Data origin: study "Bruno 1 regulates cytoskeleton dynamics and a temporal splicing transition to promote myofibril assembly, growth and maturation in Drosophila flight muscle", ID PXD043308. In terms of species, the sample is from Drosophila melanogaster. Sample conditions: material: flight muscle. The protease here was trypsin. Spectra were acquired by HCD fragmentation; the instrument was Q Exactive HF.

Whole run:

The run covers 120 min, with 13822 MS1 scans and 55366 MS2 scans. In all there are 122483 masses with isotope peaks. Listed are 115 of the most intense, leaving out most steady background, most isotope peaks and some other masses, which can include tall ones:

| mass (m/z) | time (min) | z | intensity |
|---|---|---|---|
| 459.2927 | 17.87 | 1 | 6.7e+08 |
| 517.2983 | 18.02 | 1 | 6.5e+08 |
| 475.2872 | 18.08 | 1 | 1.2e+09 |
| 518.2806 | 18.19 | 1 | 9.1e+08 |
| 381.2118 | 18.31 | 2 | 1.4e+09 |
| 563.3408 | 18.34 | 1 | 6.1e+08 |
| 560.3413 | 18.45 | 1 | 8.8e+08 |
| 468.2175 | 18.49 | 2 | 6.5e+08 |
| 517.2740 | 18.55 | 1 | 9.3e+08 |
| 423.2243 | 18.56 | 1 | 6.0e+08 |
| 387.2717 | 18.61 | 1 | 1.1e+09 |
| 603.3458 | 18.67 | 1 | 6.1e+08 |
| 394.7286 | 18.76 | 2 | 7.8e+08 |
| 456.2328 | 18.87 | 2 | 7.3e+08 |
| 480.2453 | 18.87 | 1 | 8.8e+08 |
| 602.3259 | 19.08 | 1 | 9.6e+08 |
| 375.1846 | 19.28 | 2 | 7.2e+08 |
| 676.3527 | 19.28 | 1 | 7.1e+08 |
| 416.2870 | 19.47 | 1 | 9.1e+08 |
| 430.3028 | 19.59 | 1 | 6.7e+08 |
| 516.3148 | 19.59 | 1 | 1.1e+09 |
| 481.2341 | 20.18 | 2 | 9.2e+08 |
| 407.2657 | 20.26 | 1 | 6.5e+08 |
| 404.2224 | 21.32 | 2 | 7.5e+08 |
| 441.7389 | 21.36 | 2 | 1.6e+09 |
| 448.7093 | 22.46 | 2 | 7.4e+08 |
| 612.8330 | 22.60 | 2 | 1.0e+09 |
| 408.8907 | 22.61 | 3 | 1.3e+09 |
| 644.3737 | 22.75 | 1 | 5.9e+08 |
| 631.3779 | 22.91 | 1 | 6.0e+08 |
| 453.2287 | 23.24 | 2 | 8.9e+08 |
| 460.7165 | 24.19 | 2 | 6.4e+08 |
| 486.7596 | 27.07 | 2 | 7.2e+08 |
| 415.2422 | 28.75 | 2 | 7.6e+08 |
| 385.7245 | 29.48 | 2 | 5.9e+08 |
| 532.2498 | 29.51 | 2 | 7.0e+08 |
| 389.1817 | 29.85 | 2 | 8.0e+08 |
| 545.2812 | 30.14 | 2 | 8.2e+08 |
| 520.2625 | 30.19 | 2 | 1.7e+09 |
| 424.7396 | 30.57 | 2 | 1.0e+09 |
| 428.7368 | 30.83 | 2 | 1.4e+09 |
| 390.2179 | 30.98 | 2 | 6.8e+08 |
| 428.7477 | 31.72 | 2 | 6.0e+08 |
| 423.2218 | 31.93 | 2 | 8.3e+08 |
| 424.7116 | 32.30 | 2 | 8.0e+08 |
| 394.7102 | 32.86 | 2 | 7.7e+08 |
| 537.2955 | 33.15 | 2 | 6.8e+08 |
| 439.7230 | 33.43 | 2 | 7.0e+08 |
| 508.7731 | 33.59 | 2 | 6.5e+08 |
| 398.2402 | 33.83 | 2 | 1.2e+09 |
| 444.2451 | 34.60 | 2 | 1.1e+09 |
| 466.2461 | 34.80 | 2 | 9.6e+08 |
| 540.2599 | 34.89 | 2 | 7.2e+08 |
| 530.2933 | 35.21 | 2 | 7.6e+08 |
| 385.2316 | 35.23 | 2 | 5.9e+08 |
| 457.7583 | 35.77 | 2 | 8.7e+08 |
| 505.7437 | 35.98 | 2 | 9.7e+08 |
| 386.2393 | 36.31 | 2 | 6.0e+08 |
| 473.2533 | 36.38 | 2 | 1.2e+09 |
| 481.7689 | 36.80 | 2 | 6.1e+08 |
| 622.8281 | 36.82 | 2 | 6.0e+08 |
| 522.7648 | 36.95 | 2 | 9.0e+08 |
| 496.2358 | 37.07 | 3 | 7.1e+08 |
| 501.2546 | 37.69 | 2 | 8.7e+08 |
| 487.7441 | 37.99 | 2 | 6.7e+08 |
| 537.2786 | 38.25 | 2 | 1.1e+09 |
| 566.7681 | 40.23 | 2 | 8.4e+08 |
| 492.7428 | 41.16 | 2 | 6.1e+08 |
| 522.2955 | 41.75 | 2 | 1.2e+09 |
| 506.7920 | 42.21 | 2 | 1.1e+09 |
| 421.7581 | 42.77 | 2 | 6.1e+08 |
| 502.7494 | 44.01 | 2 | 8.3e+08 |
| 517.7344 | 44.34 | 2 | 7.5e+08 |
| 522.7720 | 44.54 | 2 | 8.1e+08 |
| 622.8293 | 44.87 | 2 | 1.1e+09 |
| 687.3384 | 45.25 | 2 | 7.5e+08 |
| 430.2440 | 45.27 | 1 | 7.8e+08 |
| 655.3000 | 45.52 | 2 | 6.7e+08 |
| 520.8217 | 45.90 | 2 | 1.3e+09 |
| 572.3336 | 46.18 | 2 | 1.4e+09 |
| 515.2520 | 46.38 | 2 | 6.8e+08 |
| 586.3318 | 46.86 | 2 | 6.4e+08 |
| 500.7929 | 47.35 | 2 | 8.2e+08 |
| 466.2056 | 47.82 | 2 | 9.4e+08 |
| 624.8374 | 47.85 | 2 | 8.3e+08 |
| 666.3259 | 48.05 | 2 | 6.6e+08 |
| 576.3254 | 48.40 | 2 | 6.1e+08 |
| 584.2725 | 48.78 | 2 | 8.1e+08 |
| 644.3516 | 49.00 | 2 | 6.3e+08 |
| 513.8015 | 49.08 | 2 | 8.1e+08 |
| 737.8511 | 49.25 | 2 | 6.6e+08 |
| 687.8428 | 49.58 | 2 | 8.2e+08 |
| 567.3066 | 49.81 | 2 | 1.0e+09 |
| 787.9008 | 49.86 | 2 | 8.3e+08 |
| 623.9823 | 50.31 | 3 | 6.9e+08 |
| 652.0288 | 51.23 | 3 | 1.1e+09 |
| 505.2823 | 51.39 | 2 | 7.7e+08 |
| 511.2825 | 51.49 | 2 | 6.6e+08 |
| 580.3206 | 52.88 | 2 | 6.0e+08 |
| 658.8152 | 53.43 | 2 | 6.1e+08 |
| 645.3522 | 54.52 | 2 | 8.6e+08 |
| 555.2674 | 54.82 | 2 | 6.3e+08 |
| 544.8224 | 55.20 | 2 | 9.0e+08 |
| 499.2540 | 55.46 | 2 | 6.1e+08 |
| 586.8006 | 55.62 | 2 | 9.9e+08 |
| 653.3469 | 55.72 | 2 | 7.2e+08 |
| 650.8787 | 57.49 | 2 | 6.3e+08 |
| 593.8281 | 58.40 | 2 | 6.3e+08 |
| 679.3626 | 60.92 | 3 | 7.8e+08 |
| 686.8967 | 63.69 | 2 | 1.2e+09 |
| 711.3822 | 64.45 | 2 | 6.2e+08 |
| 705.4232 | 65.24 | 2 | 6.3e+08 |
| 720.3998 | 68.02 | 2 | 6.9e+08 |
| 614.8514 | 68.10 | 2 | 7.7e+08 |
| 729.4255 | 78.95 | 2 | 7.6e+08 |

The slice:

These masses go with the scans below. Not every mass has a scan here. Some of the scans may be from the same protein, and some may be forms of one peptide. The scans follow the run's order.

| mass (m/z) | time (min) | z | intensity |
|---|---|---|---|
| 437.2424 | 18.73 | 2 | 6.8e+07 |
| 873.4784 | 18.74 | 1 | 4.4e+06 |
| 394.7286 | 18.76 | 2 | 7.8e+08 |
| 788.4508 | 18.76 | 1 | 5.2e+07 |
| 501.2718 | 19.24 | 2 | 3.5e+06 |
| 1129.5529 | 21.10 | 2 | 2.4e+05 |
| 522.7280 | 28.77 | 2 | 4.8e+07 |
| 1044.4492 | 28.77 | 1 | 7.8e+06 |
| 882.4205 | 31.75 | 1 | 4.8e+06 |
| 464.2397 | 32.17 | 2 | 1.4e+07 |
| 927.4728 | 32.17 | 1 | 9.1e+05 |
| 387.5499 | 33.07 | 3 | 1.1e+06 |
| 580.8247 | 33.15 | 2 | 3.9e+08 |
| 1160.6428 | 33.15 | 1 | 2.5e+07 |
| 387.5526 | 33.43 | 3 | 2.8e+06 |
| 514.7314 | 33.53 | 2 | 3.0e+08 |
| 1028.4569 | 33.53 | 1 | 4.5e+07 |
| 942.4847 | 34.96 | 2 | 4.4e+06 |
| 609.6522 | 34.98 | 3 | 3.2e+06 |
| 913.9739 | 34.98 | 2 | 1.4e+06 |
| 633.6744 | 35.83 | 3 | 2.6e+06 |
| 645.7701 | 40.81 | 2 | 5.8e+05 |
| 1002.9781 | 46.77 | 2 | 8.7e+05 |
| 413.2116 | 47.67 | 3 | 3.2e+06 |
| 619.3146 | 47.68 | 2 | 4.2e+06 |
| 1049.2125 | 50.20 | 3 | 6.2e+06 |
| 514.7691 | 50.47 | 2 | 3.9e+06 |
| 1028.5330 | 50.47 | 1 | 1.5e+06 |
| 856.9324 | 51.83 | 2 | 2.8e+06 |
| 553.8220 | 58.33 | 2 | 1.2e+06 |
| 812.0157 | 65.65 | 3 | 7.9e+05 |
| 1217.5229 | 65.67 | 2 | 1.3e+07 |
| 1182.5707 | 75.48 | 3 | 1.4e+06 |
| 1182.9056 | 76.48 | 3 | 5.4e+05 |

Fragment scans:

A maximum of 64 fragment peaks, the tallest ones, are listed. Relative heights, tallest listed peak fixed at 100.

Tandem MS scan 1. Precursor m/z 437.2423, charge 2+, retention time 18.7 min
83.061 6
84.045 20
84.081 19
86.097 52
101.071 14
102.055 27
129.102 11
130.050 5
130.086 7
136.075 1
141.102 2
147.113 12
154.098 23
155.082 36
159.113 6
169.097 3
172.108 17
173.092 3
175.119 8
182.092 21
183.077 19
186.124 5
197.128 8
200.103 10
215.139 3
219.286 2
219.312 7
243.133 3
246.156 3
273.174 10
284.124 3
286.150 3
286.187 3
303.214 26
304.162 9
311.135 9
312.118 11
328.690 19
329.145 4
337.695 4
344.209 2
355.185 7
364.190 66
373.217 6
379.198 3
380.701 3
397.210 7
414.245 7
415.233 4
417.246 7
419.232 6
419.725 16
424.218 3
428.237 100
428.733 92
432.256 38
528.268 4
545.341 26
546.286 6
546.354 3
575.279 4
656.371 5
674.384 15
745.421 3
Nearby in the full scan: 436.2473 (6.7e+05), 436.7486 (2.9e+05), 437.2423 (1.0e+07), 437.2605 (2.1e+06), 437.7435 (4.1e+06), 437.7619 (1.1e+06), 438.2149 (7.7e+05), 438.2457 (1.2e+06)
Annotated peaks: imm. E-H2O 84.045; imm. K-NH3 84.081; imm. L/I 86.097; a1 101.071; imm. E 102.055; y1-H2O 129.102; y1-NH3 130.086; y1 147.113; a2 172.108; b2-H2O 182.092; b2-NH3 183.077; b2 200.103; EI-CO internal 215.139; EI internal 243.133; y4^2 273.174; ER internal 286.150; y2-NH3 286.187; y2 303.214; b3-H2O 311.135; b3-NH3 312.118; y5-H2O^2 328.690; b3 329.145; y5^2 337.695; b6-H2O^2 355.185; b6^2 364.190; y6^2 373.217; y3-H2O 414.245; y3-NH3 415.233; b4-H2O 424.218; precursor-H2O^2 428.237; precursor-NH3^2 428.733; y3 432.256; y4 545.341; y5-H2O 656.371; y5 674.384; y6 745.421
Call: QAEIERK
Probability correct: 99%
Protein: Troponin I (wupA, P36188)

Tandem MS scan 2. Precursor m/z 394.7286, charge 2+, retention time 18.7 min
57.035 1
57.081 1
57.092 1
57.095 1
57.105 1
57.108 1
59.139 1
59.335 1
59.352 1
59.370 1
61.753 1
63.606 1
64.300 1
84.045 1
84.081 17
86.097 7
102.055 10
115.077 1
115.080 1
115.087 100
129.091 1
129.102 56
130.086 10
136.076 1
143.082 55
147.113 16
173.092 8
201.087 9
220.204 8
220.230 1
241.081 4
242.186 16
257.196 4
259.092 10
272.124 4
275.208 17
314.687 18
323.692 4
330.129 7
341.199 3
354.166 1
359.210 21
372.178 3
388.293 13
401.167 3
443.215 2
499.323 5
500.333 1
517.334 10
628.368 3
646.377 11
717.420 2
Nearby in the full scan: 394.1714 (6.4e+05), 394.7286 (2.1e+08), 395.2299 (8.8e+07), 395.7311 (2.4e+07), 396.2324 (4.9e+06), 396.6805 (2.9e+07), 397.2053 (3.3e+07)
Annotated peaks: imm. E-H2O 84.045; imm. K-NH3 84.081; imm. L/I 86.097; imm. E 102.055; a2 115.087; y1-H2O 129.102; y1-NH3 130.086; b2 143.082; y1 147.113; AE-CO internal 173.092; AE internal 201.087; EE-H2O internal 241.081; LK internal 242.186; y2-H2O 257.196; EE internal 259.092; b3 272.124; y2 275.208; y5-H2O^2 314.687; y5^2 323.692; AEE internal 330.129; EEL-H2O internal 354.166; y6^2 359.210; EEL internal 372.178; y3 388.293; b4 401.167; AEEL internal 443.215; y4-H2O 499.323; y4 517.334; y5-H2O 628.368; y5 646.377; y6 717.420
Call: AAEELKK
Probability correct: 99%
Protein: Troponin I (wupA, P36188)

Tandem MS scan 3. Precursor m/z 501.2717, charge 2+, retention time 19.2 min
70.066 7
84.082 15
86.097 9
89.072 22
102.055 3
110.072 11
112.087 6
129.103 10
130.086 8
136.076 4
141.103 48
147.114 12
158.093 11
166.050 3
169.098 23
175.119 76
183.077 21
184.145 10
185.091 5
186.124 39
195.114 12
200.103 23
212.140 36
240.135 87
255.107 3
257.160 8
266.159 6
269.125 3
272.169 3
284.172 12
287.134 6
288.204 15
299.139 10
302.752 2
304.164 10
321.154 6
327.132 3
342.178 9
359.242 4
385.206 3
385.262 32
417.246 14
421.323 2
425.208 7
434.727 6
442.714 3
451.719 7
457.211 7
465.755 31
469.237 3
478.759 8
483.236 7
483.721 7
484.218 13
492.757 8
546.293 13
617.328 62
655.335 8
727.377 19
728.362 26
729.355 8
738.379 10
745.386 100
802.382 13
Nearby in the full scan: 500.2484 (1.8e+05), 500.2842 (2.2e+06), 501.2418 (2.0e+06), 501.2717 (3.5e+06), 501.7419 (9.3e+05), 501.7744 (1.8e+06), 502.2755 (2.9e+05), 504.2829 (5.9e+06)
Annotated peaks: imm. L/I 86.097; imm. E 102.055; imm. R-NH3 112.087; y1-NH3 158.093; y1 175.119; QA internal 200.103; b2-NH3 240.135; b2 257.160; y2-NH3 287.134; y2 304.164; y3 417.246; y7^2 465.755; precursor-NH3^2 492.757; y4 546.293; y5 617.328; y6-H2O 727.377; y6-NH3 728.362; y6 745.386
Call: AK(cam)QAEIER
Probability correct: 90%
Protein: Troponin I (wupA, P36188)

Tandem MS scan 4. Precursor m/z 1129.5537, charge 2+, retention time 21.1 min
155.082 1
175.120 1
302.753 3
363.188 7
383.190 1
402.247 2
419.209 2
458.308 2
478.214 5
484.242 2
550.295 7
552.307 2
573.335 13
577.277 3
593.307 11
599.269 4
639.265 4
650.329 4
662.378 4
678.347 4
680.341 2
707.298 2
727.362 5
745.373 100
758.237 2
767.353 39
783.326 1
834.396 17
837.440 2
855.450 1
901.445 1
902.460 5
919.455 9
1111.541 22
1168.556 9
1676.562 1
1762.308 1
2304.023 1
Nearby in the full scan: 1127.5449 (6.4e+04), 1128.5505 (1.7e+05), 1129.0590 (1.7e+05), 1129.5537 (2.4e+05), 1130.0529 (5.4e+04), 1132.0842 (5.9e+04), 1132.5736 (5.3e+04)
Annotated peaks: -
Call: no peptide assigned

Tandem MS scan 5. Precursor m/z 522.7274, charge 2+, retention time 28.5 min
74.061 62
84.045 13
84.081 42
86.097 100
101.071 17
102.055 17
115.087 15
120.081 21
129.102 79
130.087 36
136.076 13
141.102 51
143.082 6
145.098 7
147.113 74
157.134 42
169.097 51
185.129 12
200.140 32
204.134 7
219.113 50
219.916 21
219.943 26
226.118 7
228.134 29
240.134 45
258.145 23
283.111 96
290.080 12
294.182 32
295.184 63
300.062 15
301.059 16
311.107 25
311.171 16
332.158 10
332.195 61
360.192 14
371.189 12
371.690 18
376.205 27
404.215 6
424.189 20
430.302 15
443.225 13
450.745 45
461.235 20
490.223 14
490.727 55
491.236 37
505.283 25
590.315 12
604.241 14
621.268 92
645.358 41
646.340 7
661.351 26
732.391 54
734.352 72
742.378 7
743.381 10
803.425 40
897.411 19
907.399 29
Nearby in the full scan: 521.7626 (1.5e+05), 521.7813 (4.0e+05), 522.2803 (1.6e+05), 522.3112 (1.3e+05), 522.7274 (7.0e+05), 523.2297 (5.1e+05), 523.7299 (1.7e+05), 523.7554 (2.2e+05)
Annotated peaks: imm. E-H2O 84.045; imm. K-NH3 84.081; imm. L/I 86.097; imm. Q 101.071; imm. E 102.055; y1-H2O 129.102; y1-NH3 130.087; imm. Y 136.076; y1 147.113; y2-NH3 258.145; a2 283.111; b2 311.107; y3 332.195; b3-CH4SO 360.192; b3 424.189; y4-H2O 443.225; y4 461.235; precursor-CH4SO^2 490.727; y5-NH3 604.241; y5 621.268; y6 734.352; y7 897.411
Call: M(ox)YIC(cam)EGQK
Probability correct: 99%
Protein: Troponin I (wupA, P36188)

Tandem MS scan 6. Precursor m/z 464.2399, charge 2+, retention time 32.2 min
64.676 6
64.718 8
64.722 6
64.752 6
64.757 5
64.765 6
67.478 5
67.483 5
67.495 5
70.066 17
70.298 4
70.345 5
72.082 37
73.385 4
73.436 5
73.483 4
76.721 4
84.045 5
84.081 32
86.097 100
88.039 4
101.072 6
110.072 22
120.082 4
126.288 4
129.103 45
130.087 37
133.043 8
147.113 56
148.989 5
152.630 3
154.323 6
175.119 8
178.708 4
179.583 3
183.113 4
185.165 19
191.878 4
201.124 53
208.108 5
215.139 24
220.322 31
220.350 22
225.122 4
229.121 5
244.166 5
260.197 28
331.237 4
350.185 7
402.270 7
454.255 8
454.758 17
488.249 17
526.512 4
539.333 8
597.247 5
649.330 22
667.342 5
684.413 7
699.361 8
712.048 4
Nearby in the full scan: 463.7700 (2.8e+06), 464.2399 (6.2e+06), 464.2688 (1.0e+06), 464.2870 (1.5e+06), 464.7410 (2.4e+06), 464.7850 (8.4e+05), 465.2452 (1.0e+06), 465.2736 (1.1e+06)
Annotated peaks: imm. K-NH3 84.081; imm. L/I 86.097; a1 88.039; imm. H 110.072; y1-H2O 129.103; y1-NH3 130.087; imm. C(cam) 133.043; y1 147.113; a2 201.124; b2 229.121; y2 260.197; y3 331.237; y6^2 350.185; y4 402.270; y5 539.333; b5 597.247; y6 699.361
Call: DLC(cam)HAALK
Probability correct: 99%
Protein: Igloo, isoform A (igl, Q7JPS2)

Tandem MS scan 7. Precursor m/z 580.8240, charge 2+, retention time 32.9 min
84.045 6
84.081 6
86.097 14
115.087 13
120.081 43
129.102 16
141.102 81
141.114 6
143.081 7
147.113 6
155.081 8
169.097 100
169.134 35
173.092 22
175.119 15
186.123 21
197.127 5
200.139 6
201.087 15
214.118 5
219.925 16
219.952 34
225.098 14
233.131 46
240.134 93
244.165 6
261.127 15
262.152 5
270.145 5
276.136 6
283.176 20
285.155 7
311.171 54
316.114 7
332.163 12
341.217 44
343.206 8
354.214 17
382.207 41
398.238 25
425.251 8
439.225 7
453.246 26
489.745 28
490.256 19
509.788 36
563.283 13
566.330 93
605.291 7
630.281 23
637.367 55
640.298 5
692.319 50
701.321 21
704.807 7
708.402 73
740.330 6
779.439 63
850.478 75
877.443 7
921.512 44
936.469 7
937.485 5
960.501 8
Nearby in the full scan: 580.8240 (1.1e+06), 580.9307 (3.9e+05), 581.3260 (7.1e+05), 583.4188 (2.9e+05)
Annotated peaks: imm. K-NH3 84.081; a2 115.087; y1-H2O 129.102; AP-CO internal 141.102; b2 143.081; y1 147.113; GP internal 155.081; AP internal 169.097; AAA internal 214.118; b3 240.134; y2 244.165; a4 283.176; AAAA internal 285.155; b4 311.171; y3 341.217; a5 354.214; b5 382.207; y4 398.238; a6 425.251; b6 453.246; y12^2 509.788; y6 566.330; y7 637.367; y8 708.402; y9 779.439; y10 850.478; y11 921.512
Call: AAPAAAAAPAGPPK
Probability correct: 99%
Protein: Troponin I (wupA, P36188)

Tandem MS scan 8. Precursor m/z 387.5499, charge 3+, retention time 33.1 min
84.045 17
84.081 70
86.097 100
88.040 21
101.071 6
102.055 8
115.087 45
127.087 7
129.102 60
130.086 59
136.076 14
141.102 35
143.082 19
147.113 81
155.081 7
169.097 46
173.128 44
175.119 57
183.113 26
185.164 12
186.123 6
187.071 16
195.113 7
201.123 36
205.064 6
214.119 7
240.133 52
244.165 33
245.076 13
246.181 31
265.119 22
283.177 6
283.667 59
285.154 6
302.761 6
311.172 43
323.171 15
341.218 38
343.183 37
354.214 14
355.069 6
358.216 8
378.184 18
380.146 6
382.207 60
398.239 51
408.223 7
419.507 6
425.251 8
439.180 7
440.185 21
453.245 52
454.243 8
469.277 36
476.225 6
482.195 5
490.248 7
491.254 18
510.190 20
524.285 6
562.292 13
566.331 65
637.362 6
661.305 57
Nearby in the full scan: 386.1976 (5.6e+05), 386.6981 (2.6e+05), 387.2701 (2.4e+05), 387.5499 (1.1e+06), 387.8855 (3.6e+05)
Same neutral mass as scan 7, in a different charge state and at about the same time. The peaks in common include scan 7's b5, b6, y1, y2, y3, y4, y6 and y7.
Annotated peaks: imm. K-NH3 84.081; a2 115.087; GP-CO internal 127.087; y1-H2O 129.102; y1-NH3 130.086; AP-CO internal 141.102; b2 143.082; y1 147.113; GP internal 155.081; AP internal 169.097; PP internal 195.113; AAA internal 214.119; b3 240.133; y2 244.165; a4 283.177; y6^2 283.667; AAAA internal 285.154; b4 311.172; PAGP internal 323.171; y3 341.218; a5 354.214; b5 382.207; y4 398.239; a6 425.251; b6 453.245; y5 469.277; b7 524.285; y6 566.331; y7 637.362
Call: AAPAAAAAPAGPPK
Probability correct: 90%
Protein: Troponin I (wupA, P36188)

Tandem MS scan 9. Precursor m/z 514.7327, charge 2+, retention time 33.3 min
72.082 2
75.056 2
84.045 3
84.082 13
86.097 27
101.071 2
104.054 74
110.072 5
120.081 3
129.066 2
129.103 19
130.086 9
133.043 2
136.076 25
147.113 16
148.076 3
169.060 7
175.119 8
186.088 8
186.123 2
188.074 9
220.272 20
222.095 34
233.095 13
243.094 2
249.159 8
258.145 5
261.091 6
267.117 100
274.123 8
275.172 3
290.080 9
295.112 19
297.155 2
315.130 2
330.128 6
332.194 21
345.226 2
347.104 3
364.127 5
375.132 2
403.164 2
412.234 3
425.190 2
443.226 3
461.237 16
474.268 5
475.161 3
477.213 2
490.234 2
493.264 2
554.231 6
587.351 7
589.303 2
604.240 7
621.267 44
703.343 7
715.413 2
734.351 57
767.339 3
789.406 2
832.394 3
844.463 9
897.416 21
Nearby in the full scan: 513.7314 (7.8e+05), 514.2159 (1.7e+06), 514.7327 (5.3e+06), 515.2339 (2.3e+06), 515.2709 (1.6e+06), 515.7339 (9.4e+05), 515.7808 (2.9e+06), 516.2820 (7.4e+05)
Relative to scan 5, this peptide measures about 15.99 Da lighter. Shared peaks include that scan's y1, y3, y4, y5, y6 and y7. Moved by the same mass: scan 5's b2 to 295.112.
Annotated peaks: imm. E-H2O 84.045; imm. K-NH3 84.082; imm. L/I 86.097; imm. Q 101.071; imm. M 104.054; y1-H2O 129.103; y1-NH3 130.086; imm. C(cam) 133.043; imm. Y 136.076; y1 147.113; GQ internal 186.088; y2-NH3 258.145; a2 267.117; IC(cam) internal 274.123; y2 275.172; C(cam)E internal 290.080; b2 295.112; EGQ internal 315.130; y3 332.194; C(cam)EG internal 347.104; IC(cam)E internal 403.164; y4-H2O 443.226; y4 461.237; C(cam)EGQ internal 475.161; y5-NH3 604.240; y5 621.267; y6 734.351; y7 897.416
Call: MYIC(cam)EGQK
Probability correct: 99%
Protein: Troponin I (wupA, P36188)

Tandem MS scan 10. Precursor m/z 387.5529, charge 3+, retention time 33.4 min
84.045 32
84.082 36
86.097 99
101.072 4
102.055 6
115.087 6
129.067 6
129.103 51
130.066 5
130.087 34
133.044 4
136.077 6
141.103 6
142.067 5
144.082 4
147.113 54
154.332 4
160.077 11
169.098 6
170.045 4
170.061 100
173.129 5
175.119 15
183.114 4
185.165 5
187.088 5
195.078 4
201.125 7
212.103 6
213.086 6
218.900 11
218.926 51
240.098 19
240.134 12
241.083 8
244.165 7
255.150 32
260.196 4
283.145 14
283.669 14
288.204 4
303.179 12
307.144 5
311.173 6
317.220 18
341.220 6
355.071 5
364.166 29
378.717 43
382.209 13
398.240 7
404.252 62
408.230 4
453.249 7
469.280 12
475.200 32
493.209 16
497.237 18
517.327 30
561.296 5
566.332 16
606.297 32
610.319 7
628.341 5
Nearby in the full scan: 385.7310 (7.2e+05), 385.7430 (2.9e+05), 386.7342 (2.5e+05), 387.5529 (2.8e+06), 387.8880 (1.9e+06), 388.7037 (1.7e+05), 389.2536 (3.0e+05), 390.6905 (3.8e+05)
The same neutral mass as scan 7, in a different charge state. The peaks in common include scan 7's b4, b5, b6, y1, y2, y3, y4 and y6.
Annotated peaks: imm. K-NH3 84.082; a2 115.087; y1-H2O 129.103; y1-NH3 130.087; y1 147.113; b3 240.134; y2 244.165; y6^2 283.669; b4 311.173; y3 341.220; b5 382.209; y4 398.240; b6 453.249; y5 469.280; y6 566.332
Call: AAPAAAAAPAGPPK
Probability correct: 99%
Protein: Troponin I (wupA, P36188)

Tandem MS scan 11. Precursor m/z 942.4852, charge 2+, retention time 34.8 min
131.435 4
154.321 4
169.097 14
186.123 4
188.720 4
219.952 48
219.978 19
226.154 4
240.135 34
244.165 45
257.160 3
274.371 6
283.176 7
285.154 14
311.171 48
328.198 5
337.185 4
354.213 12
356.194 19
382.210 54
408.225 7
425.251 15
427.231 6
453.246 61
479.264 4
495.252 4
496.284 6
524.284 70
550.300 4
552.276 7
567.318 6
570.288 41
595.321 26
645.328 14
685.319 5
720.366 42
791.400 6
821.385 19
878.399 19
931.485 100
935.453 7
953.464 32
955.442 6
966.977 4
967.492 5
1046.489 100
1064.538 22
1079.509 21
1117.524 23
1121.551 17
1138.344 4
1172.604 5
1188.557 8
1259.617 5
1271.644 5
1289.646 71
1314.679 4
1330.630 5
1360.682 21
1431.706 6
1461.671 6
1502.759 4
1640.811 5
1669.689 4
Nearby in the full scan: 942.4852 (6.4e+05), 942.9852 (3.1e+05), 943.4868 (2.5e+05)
Against scan 10, this peptide measures about 723.32 Da heavier. Recurring here: that scan's b3, b4, b5, b6 and y2. Shifted by that mass, divided by the ion's charge: scan 10's y3 to 1064.538 (y9 here), y4 to 1121.551 (y10 here), y6 to 1289.646 (y12 here), y6^2 to 645.328 (y12^2 here).
Annotated peaks: AP internal 169.097; y2-H2O 226.154; b3 240.135; y2 244.165; a4 283.176; AAAA internal 285.154; b4 311.171; a5 354.213; b5 382.210; a6 425.251; b6 453.246; PPK(cam)D internal 495.252; a7 496.284; b7 524.284; y5-H2O 552.276; y5 570.288; b8 595.321; y12^2 645.328; y6 685.319; y8 967.492; y9 1064.538; y10 1121.551; y12-H2O 1271.644; y12 1289.646; b15 1314.679; y13 1360.682; y14 1431.706; y15 1502.759; b18 1640.811
Call: AAPAAAAAPAGPPK(cam)DPNDPK
Probability correct: 75%
Protein: Troponin I (wupA, P36188), if the peptide is right

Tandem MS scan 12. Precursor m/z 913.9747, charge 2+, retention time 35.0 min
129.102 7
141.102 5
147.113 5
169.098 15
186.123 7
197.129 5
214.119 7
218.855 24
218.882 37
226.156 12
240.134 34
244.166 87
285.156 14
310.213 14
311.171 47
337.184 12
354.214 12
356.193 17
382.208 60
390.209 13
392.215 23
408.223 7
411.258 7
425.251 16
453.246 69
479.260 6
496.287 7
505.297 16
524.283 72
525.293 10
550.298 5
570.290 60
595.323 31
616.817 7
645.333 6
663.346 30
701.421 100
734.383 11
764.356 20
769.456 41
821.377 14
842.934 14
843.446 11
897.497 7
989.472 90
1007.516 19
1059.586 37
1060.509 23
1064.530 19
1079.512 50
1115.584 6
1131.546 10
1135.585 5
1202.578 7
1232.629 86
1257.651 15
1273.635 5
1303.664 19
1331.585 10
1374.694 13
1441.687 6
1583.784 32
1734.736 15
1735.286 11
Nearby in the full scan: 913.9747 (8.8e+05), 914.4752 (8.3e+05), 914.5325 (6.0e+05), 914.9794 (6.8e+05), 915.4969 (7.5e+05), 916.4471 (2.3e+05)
Relative to scan 10, this peptide measures about 666.30 Da heavier. Shared peaks include that scan's b3, b4, b5, b6, y1 and y2. Shifted by that mass, divided by the ion's charge: that scan's y3 to 1007.516 (y9 here), y4 to 1064.530 (y10 here), y5 to 1135.585 (y11 here), y6 to 1232.629 (y12 here), y6^2 to 616.817 (y12^2 here).
Annotated peaks: y1-H2O 129.102; AP-CO internal 141.102; y1 147.113; AP internal 169.098; AAA internal 214.119; y2-H2O 226.156; b3 240.134; y2 244.166; AAAA internal 285.156; b4 311.171; a5 354.214; b5 382.208; a6 425.251; b6 453.246; a7 496.287; b7 524.283; y5 570.290; b8 595.323; y12^2 616.817; y18^2 842.934; y9 1007.516; y10 1064.530; y11 1135.585; y12 1232.629; b15 1257.651; y13 1303.664; y14 1374.694; b18 1583.784
Call: AAPAAAAAPAGPPKDPNDPK
Probability correct: 99%
Protein: Troponin I (wupA, P36188)

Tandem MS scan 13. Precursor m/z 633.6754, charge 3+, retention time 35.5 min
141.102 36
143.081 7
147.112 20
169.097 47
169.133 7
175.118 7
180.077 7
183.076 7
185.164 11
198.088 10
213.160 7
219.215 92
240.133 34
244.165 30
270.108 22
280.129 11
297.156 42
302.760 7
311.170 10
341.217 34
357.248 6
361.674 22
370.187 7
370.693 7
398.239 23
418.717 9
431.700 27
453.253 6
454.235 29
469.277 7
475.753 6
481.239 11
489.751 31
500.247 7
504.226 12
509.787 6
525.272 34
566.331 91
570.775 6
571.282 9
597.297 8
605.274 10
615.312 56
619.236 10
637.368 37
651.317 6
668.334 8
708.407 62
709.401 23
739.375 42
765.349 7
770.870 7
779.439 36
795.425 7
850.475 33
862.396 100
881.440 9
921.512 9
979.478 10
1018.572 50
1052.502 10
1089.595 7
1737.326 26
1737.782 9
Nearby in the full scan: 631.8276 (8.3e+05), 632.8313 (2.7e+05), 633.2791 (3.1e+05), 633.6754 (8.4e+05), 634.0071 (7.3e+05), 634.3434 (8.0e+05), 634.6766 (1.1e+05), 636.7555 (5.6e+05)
Relative to scan 10, the neutral mass is about 738.37 Da heavier. Shared peaks include that scan's b3, b4, y1, y2, y3, y4, y5 and y6.
Annotated peaks: AP-CO internal 141.102; b2 143.081; y1 147.112; AP internal 169.097; b3 240.133; y2 244.165; APAG internal 297.156; b4 311.170; y3 341.217; b8-NH3^2 361.674; b8^2 370.187; y4 398.239; y5 469.277; b11-NH3^2 481.239; b11^2 489.751; y12^2 509.787; b12^2 525.272; y6 566.331; PAANGK(cm) internal 597.297; y7 637.368; y8 708.407; b8 739.375; y9 779.439; y10 850.475; b10 881.440; y11 921.512; y12 1018.572; y13 1089.595
Call: AAPAANGK(cm)AAPAAAAAPAGPPK
Probability correct: 70%
Protein: Troponin I (wupA, P36188), if the peptide is right

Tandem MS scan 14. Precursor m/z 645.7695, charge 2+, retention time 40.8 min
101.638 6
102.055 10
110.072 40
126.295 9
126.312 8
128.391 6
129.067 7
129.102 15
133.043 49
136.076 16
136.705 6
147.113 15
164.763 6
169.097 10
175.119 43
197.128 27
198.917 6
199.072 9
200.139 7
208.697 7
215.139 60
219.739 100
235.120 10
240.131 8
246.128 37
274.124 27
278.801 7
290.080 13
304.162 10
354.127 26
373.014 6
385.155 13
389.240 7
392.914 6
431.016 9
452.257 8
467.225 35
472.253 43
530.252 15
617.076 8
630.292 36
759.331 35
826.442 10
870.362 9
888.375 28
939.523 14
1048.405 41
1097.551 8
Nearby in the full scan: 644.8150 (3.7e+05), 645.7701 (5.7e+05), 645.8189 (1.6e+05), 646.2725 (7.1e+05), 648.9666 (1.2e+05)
Annotated peaks: a1 102.055; imm. C(cam) 133.043; imm. Y 136.076; y1 175.119; a2 215.139; y2 304.162; b3-H2O 385.155; y3 467.225; y4 630.292; y5 759.331; y6-H2O 870.362; y6 888.375; y7 1048.405
Call: EIC(cam)EEYYER
Probability correct: 99%
Protein: Troponin I (wupA, P36188)

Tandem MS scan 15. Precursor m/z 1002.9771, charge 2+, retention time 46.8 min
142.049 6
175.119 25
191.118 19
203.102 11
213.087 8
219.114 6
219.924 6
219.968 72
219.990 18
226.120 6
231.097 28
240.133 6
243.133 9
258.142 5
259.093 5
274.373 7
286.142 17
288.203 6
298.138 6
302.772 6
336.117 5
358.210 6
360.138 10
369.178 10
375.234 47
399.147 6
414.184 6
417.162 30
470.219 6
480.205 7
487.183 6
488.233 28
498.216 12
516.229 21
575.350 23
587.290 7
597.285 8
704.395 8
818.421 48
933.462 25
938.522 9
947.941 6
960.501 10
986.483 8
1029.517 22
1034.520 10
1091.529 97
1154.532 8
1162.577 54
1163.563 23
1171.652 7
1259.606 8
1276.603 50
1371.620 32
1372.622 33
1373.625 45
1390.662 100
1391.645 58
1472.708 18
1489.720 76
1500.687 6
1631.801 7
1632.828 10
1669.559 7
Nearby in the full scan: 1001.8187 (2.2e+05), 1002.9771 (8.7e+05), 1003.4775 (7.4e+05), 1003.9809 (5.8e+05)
Annotated peaks: y1 175.119; a2 203.102; b2-H2O 213.087; b2 231.097; EE internal 259.093; EGV internal 286.142; y2 288.203; y3-NH3 358.210; b3 360.138; y3 375.234; b4-H2O 399.147; b4 417.162; a5 488.233; b5-H2O 498.216; b5 516.229; y5 575.350; b6-H2O 597.285; y6 704.395; y8 933.462; y9 1034.520; y10 1091.529; y11 1162.577; y12 1276.603; y13-NH3 1373.625; y13 1390.662; y14-NH3 1472.708; y14 1489.720
Call: TEEGVVNNAGTDNESISIR
Probability correct: 99%
Protein: Adult cuticle protein 65Aa (Acp65Aa, P91941)

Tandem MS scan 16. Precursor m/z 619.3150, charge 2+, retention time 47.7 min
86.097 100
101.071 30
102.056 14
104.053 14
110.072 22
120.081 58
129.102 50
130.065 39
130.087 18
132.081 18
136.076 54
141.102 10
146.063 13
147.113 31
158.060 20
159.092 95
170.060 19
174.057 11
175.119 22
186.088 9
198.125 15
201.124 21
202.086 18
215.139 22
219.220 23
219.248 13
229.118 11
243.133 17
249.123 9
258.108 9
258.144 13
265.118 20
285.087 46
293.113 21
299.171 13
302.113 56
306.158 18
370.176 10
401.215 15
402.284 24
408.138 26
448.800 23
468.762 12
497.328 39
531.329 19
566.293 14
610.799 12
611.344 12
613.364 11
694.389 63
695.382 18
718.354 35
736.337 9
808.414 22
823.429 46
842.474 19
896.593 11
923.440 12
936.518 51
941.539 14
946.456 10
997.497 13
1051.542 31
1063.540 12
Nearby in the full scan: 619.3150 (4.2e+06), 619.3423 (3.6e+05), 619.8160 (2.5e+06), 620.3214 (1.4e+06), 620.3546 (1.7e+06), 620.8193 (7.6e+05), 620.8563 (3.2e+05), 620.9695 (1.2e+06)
Annotated peaks: imm. L/I 86.097; imm. E 102.056; y1-H2O 129.102; y1-NH3 130.087; imm. Y 136.076; y1 147.113; imm. W 159.092; b2 302.113; y3 402.284; y7^2 468.762; y4 531.329; precursor-NH3^2 610.799; y5 694.389; y6 823.429; y7 936.518; y8 1051.542
Call: WDLEYEVRK
Probability correct: 99%
Protein: Troponin I (wupA, P36188)

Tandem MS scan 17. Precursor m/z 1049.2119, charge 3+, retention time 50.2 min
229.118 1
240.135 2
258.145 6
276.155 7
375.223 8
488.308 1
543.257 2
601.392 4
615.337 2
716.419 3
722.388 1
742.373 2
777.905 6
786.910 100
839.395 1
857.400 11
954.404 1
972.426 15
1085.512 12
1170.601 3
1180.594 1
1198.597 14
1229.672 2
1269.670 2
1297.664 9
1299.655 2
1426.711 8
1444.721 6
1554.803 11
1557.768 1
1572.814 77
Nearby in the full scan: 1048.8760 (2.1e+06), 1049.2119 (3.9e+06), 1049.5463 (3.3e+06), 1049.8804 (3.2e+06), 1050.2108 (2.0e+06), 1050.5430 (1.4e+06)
Annotated peaks: -
Call: no peptide assigned

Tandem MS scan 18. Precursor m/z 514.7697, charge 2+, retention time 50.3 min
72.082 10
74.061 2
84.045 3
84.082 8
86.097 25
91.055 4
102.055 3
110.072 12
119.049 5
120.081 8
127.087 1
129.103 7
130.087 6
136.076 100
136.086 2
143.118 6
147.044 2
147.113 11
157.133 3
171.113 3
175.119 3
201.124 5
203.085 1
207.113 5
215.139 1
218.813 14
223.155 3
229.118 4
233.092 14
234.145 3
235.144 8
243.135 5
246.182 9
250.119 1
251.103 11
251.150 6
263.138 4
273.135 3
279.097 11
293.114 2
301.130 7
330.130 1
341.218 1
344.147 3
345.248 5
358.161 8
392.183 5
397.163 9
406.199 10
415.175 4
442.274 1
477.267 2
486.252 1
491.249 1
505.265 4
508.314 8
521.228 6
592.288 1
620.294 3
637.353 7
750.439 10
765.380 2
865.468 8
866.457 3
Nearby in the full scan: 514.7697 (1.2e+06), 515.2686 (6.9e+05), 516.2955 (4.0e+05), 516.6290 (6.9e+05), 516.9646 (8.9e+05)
Annotated peaks: imm. V 72.082; imm. E-H2O 84.045; imm. K-NH3 84.082; imm. L/I 86.097; imm. E 102.055; y1-H2O 129.103; y1-NH3 130.087; imm. Y 136.076; y1 147.113; DL-CO internal 201.124; LE-CO internal 215.139; DL internal 229.118; YV-CO internal 235.144; LE internal 243.135; y2 246.182; a2 251.103; YV internal 263.138; b2 279.097; EY internal 293.114; y3 345.248; DLE internal 358.161; b3 392.183; LEY internal 406.199; EYVV internal 491.249; LEYV internal 505.265; y4 508.314; b4 521.228; y5 637.353; y6 750.439; y7 865.468
Call: YDLEYVVK
Probability correct: 99%
Protein: a variant or close relative of Troponin I (wupA, P36188)

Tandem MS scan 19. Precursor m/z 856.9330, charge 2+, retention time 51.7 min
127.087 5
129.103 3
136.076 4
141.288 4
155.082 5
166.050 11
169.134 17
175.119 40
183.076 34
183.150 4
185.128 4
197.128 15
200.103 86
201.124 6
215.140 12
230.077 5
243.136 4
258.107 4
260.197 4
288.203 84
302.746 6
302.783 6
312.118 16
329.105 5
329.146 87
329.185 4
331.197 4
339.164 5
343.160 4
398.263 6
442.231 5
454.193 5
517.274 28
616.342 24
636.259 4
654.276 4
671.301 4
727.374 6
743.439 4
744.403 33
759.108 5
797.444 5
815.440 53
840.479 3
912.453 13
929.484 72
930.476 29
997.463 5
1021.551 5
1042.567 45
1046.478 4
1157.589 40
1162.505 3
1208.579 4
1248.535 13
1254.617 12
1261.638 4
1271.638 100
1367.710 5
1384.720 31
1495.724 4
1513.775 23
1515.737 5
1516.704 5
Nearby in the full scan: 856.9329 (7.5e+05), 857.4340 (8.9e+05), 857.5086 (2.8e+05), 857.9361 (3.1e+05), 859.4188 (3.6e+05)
Annotated peaks: y1 175.119; b2-NH3 183.076; b2 200.103; EI-CO internal 215.140; ND internal 230.077; EI internal 243.136; QE internal 258.107; y2 288.203; b3-NH3 312.118; b3 329.146; IND internal 343.160; b4 442.231; y4 517.274; y5 616.342; b6-NH3 654.276; b6 671.301; y6-NH3 727.374; y6 744.403; y7 815.440; y8-NH3 912.453; y8 929.484; y9 1042.567; y10 1157.589; y11-NH3 1254.617; y11 1271.638; y12 1384.720; y13 1513.775
Call: AQEINDLNAQVNDLR
Probability correct: 99%
Protein: a variant or close relative of Troponin I (wupA, P36188)

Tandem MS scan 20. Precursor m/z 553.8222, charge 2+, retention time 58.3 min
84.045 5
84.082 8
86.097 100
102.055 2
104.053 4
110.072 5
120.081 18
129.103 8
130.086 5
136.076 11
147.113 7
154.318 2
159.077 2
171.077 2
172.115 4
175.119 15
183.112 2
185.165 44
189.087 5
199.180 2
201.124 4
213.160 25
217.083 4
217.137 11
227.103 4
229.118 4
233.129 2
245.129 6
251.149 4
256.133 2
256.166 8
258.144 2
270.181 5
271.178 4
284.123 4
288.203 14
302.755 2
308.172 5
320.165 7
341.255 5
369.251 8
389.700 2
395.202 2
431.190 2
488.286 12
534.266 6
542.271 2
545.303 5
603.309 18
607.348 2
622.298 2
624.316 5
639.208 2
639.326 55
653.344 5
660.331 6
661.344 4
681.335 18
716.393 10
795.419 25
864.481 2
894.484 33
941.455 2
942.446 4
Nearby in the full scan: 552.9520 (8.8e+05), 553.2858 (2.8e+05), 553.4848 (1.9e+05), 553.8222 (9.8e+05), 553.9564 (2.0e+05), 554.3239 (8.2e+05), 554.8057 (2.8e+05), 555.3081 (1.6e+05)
Annotated peaks: imm. L/I 86.097; imm. F 120.081; imm. Y 136.076; y1 175.119; a2 185.165; b2 213.160; PF internal 245.129; VVG internal 256.166; y5^2 320.165; a4 341.255; b4 369.251; y7-NH3^2 389.700; y3 395.202; y4 542.271; precursor-NH3^2 545.303; y5-NH3 622.298; y5 639.326; y7 795.419; y8 894.484
Call: LVVGVPFYGR
Probability correct: 99%
Protein: chitinase (Cht5, Q9VFR3)

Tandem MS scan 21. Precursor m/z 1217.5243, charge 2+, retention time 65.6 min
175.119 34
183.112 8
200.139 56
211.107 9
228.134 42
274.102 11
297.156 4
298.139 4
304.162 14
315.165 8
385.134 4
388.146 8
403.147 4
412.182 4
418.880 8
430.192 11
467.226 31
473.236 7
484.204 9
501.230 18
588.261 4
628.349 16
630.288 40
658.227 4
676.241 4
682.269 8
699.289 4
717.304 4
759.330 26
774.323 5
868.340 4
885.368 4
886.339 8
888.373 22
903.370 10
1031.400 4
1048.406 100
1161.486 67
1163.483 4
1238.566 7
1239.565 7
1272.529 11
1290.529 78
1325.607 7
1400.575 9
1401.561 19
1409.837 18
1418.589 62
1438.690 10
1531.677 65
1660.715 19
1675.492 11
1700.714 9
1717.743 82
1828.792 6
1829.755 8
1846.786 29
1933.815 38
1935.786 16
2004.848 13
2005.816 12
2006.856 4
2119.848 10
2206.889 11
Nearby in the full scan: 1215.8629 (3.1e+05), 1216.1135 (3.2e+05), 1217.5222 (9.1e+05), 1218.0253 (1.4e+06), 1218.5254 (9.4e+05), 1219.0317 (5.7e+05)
Against scan 14, the neutral mass is about 1143.51 Da heavier. Shared peaks include that scan's y1, y2, y3, y4, y5, y6 and y7.
Annotated peaks: y1 175.119; a2 200.139; b2-NH3 211.107; b2 228.134; SDA internal 274.102; b3-H2O 297.156; b3-NH3 298.139; y2 304.162; b3 315.165; DASE internal 403.147; b4-H2O 412.182; b4 430.192; y3 467.226; a5 473.236; b5-NH3 484.204; b5 501.230; b6 588.261; y4 630.288; b7-H2O 699.289; b7 717.304; y5 759.330; b8 774.323; b9-NH3 886.339; y6 888.373; b9 903.370; y7 1048.406; y8 1161.486; y9-H2O 1272.529; y9 1290.529; y10-H2O 1400.575; y10-NH3 1401.561; y10 1418.589; y11 1531.677; y12 1660.715; y13-NH3 1700.714; y13 1717.743; y14-NH3 1829.755; y14 1846.786; y15 1933.815; y16 2004.848; y18 2206.889
Call: NLSDASEGELQEIC(cam)EEYYER
Probability correct: 99%
Protein: Troponin I (wupA, P36188)

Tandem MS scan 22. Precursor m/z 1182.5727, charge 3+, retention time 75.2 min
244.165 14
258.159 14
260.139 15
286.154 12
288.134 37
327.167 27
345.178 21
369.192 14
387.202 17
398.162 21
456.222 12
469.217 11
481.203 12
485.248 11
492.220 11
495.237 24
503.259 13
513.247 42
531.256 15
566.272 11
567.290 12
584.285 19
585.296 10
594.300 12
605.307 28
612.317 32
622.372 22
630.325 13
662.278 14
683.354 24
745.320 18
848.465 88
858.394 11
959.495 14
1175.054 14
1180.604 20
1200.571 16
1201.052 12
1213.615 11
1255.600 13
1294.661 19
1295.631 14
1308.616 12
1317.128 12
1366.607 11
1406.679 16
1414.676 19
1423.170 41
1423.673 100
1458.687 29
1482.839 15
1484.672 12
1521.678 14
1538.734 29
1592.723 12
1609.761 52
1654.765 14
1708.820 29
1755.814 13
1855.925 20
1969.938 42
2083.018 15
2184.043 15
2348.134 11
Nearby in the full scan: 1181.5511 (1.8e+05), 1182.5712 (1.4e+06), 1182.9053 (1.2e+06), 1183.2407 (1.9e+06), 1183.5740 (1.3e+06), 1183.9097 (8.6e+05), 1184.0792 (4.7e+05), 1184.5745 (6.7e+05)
Annotated peaks: y2 244.165; WV-CO internal 258.159; TW-CO internal 260.139; WV internal 286.154; TW internal 288.134; b4-H2O 327.167; b4 345.178; VTW-H2O internal 369.192; VTW internal 387.202; PEGAH internal 492.220; a5 503.259; b5-H2O 513.247; b5 531.256; PEGAHL internal 605.307; b6-H2O 612.317; y6 622.372; b6 630.325; PDGQTY internal 662.278; b7-H2O 683.354; y8 848.465; y9-NH3 959.495; y11 1180.604; y12 1294.661; y24-NH3^2 1308.616; y24^2 1317.128; y13-NH3 1406.679; y26-NH3^2 1414.676; y26^2 1423.170; y13 1423.673; y27^2 1458.687; y14-NH3 1521.678; y14 1538.734; y15-NH3 1592.723; y15 1609.761; y16 1708.820; y17 1855.925; y18 1969.938; y19 2083.018; y20 2184.043
Call: GSVTWVAPDGQTYTINFVADENGFQPEGAHLPK
Probability correct: 99%
Protein: Adult cuticle protein 65Aa (Acp65Aa, P91941)

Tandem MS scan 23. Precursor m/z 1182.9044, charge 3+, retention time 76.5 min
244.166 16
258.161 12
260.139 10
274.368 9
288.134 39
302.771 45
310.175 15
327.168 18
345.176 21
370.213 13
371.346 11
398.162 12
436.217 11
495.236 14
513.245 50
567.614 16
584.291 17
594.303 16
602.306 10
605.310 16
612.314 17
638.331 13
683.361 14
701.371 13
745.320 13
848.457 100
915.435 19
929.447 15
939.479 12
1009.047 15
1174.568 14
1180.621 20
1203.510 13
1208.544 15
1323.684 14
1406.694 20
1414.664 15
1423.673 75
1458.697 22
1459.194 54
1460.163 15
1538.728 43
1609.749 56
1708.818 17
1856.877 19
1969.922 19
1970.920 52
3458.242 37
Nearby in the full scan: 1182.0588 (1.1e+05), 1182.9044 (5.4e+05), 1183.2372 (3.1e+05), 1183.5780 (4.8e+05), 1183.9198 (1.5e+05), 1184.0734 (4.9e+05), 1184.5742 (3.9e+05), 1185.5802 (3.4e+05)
Annotated peaks: y2 244.166; TW-CO internal 260.139; TW internal 288.134; b4-H2O 327.168; b4 345.176; b5-H2O 513.245; b6-H2O 612.314; b7-H2O 683.361; b7 701.371; y8 848.457; y21^2 1174.568; y11 1180.621; y13-NH3 1406.694; y26-H2O^2 1414.664; y13 1423.673; y27^2 1459.194; y14 1538.728; y15 1609.749; y16 1708.818; y18 1970.920
Call: GSVTWVAPDGQTYTIN(deam)FVADENGFQPEGAHLPK
Probability correct: 45%
Close rivals: GSVTWVAPDGQTYTINFVADEN(deam)GFQPEGAHLPK, 25%; GSVTWVAPDGQTYTINFVADENGFQPEGAHLPK as its M+1 isotope, 10%
Protein: Adult cuticle protein 65Aa (Acp65Aa, P91941), if the peptide is right

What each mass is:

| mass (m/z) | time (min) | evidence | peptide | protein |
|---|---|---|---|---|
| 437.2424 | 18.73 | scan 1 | QAEIERK | wupA |
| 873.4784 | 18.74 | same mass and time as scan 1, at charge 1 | QAEIERK | wupA |
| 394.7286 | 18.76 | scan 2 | AAEELKK | wupA |
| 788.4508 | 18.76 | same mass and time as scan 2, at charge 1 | AAEELKK | wupA |
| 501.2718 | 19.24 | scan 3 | AK(cam)QAEIER | wupA |
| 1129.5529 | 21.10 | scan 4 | unassigned | - |
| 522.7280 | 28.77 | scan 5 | M(ox)YIC(cam)EGQK | wupA |
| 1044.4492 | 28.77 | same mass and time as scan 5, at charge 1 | M(ox)YIC(cam)EGQK | wupA |
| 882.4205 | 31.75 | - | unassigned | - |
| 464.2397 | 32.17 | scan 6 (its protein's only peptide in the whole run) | DLC(cam)HAALK | igl (rests on one peptide) |
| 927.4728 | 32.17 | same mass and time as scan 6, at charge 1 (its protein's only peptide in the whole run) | DLC(cam)HAALK | igl (rests on one peptide) |
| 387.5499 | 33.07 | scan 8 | AAPAAAAAPAGPPK | wupA |
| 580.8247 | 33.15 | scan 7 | AAPAAAAAPAGPPK | wupA |
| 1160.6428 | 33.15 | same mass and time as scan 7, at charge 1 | AAPAAAAAPAGPPK | wupA |
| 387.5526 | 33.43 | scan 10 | AAPAAAAAPAGPPK | wupA |
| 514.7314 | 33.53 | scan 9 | MYIC(cam)EGQK | wupA |
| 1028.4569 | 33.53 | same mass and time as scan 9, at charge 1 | MYIC(cam)EGQK | wupA |
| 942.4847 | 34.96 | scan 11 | AAPAAAAAPAGPPK(cam)DPNDPK (uncertain) | wupA, if the peptide is right |
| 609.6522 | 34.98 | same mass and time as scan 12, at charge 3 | AAPAAAAAPAGPPKDPNDPK | wupA |
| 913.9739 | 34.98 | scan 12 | AAPAAAAAPAGPPKDPNDPK | wupA |
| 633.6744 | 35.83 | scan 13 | AAPAANGK(cm)AAPAAAAAPAGPPK (uncertain) | wupA, if the peptide is right |
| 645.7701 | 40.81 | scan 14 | EIC(cam)EEYYER | wupA |
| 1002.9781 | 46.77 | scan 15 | TEEGVVNNAGTDNESISIR | Acp65Aa |
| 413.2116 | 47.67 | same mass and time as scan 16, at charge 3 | WDLEYEVRK | wupA |
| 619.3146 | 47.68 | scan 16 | WDLEYEVRK | wupA |
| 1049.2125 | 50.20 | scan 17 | unassigned | - |
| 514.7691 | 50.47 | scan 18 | YDLEYVVK | a variant or close relative of wupA |
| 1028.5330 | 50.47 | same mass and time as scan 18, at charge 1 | YDLEYVVK | a variant or close relative of wupA |
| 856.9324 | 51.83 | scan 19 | AQEINDLNAQVNDLR | a variant or close relative of wupA |
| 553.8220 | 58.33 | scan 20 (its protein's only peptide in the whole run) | LVVGVPFYGR | Cht5 (rests on one peptide) |
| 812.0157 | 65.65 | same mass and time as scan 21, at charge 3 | NLSDASEGELQEIC(cam)EEYYER | wupA |
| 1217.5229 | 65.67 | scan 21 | NLSDASEGELQEIC(cam)EEYYER | wupA |
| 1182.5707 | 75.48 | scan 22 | GSVTWVAPDGQTYTINFVADENGFQPEGAHLPK | Acp65Aa |
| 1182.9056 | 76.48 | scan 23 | GSVTWVAPDGQTYTIN(deam)FVADENGFQPEGAHLPK (only a guess) | Acp65Aa, if the peptide is right |

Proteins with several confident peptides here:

- Scans 1, 2, 3, 5, 7, 8, 9, 10, 12, 14, 16, 18, 19 and 21: 11 peptides of Troponin I (wupA, P36188) or of its close relatives. Scans 11 and 13 may belong here too.
- Scans 15 and 22: 2 peptides of Adult cuticle protein 65Aa (Acp65Aa, P91941). These scans cover residues 54-105 of its 105 residues. Scan 23 may belong here too.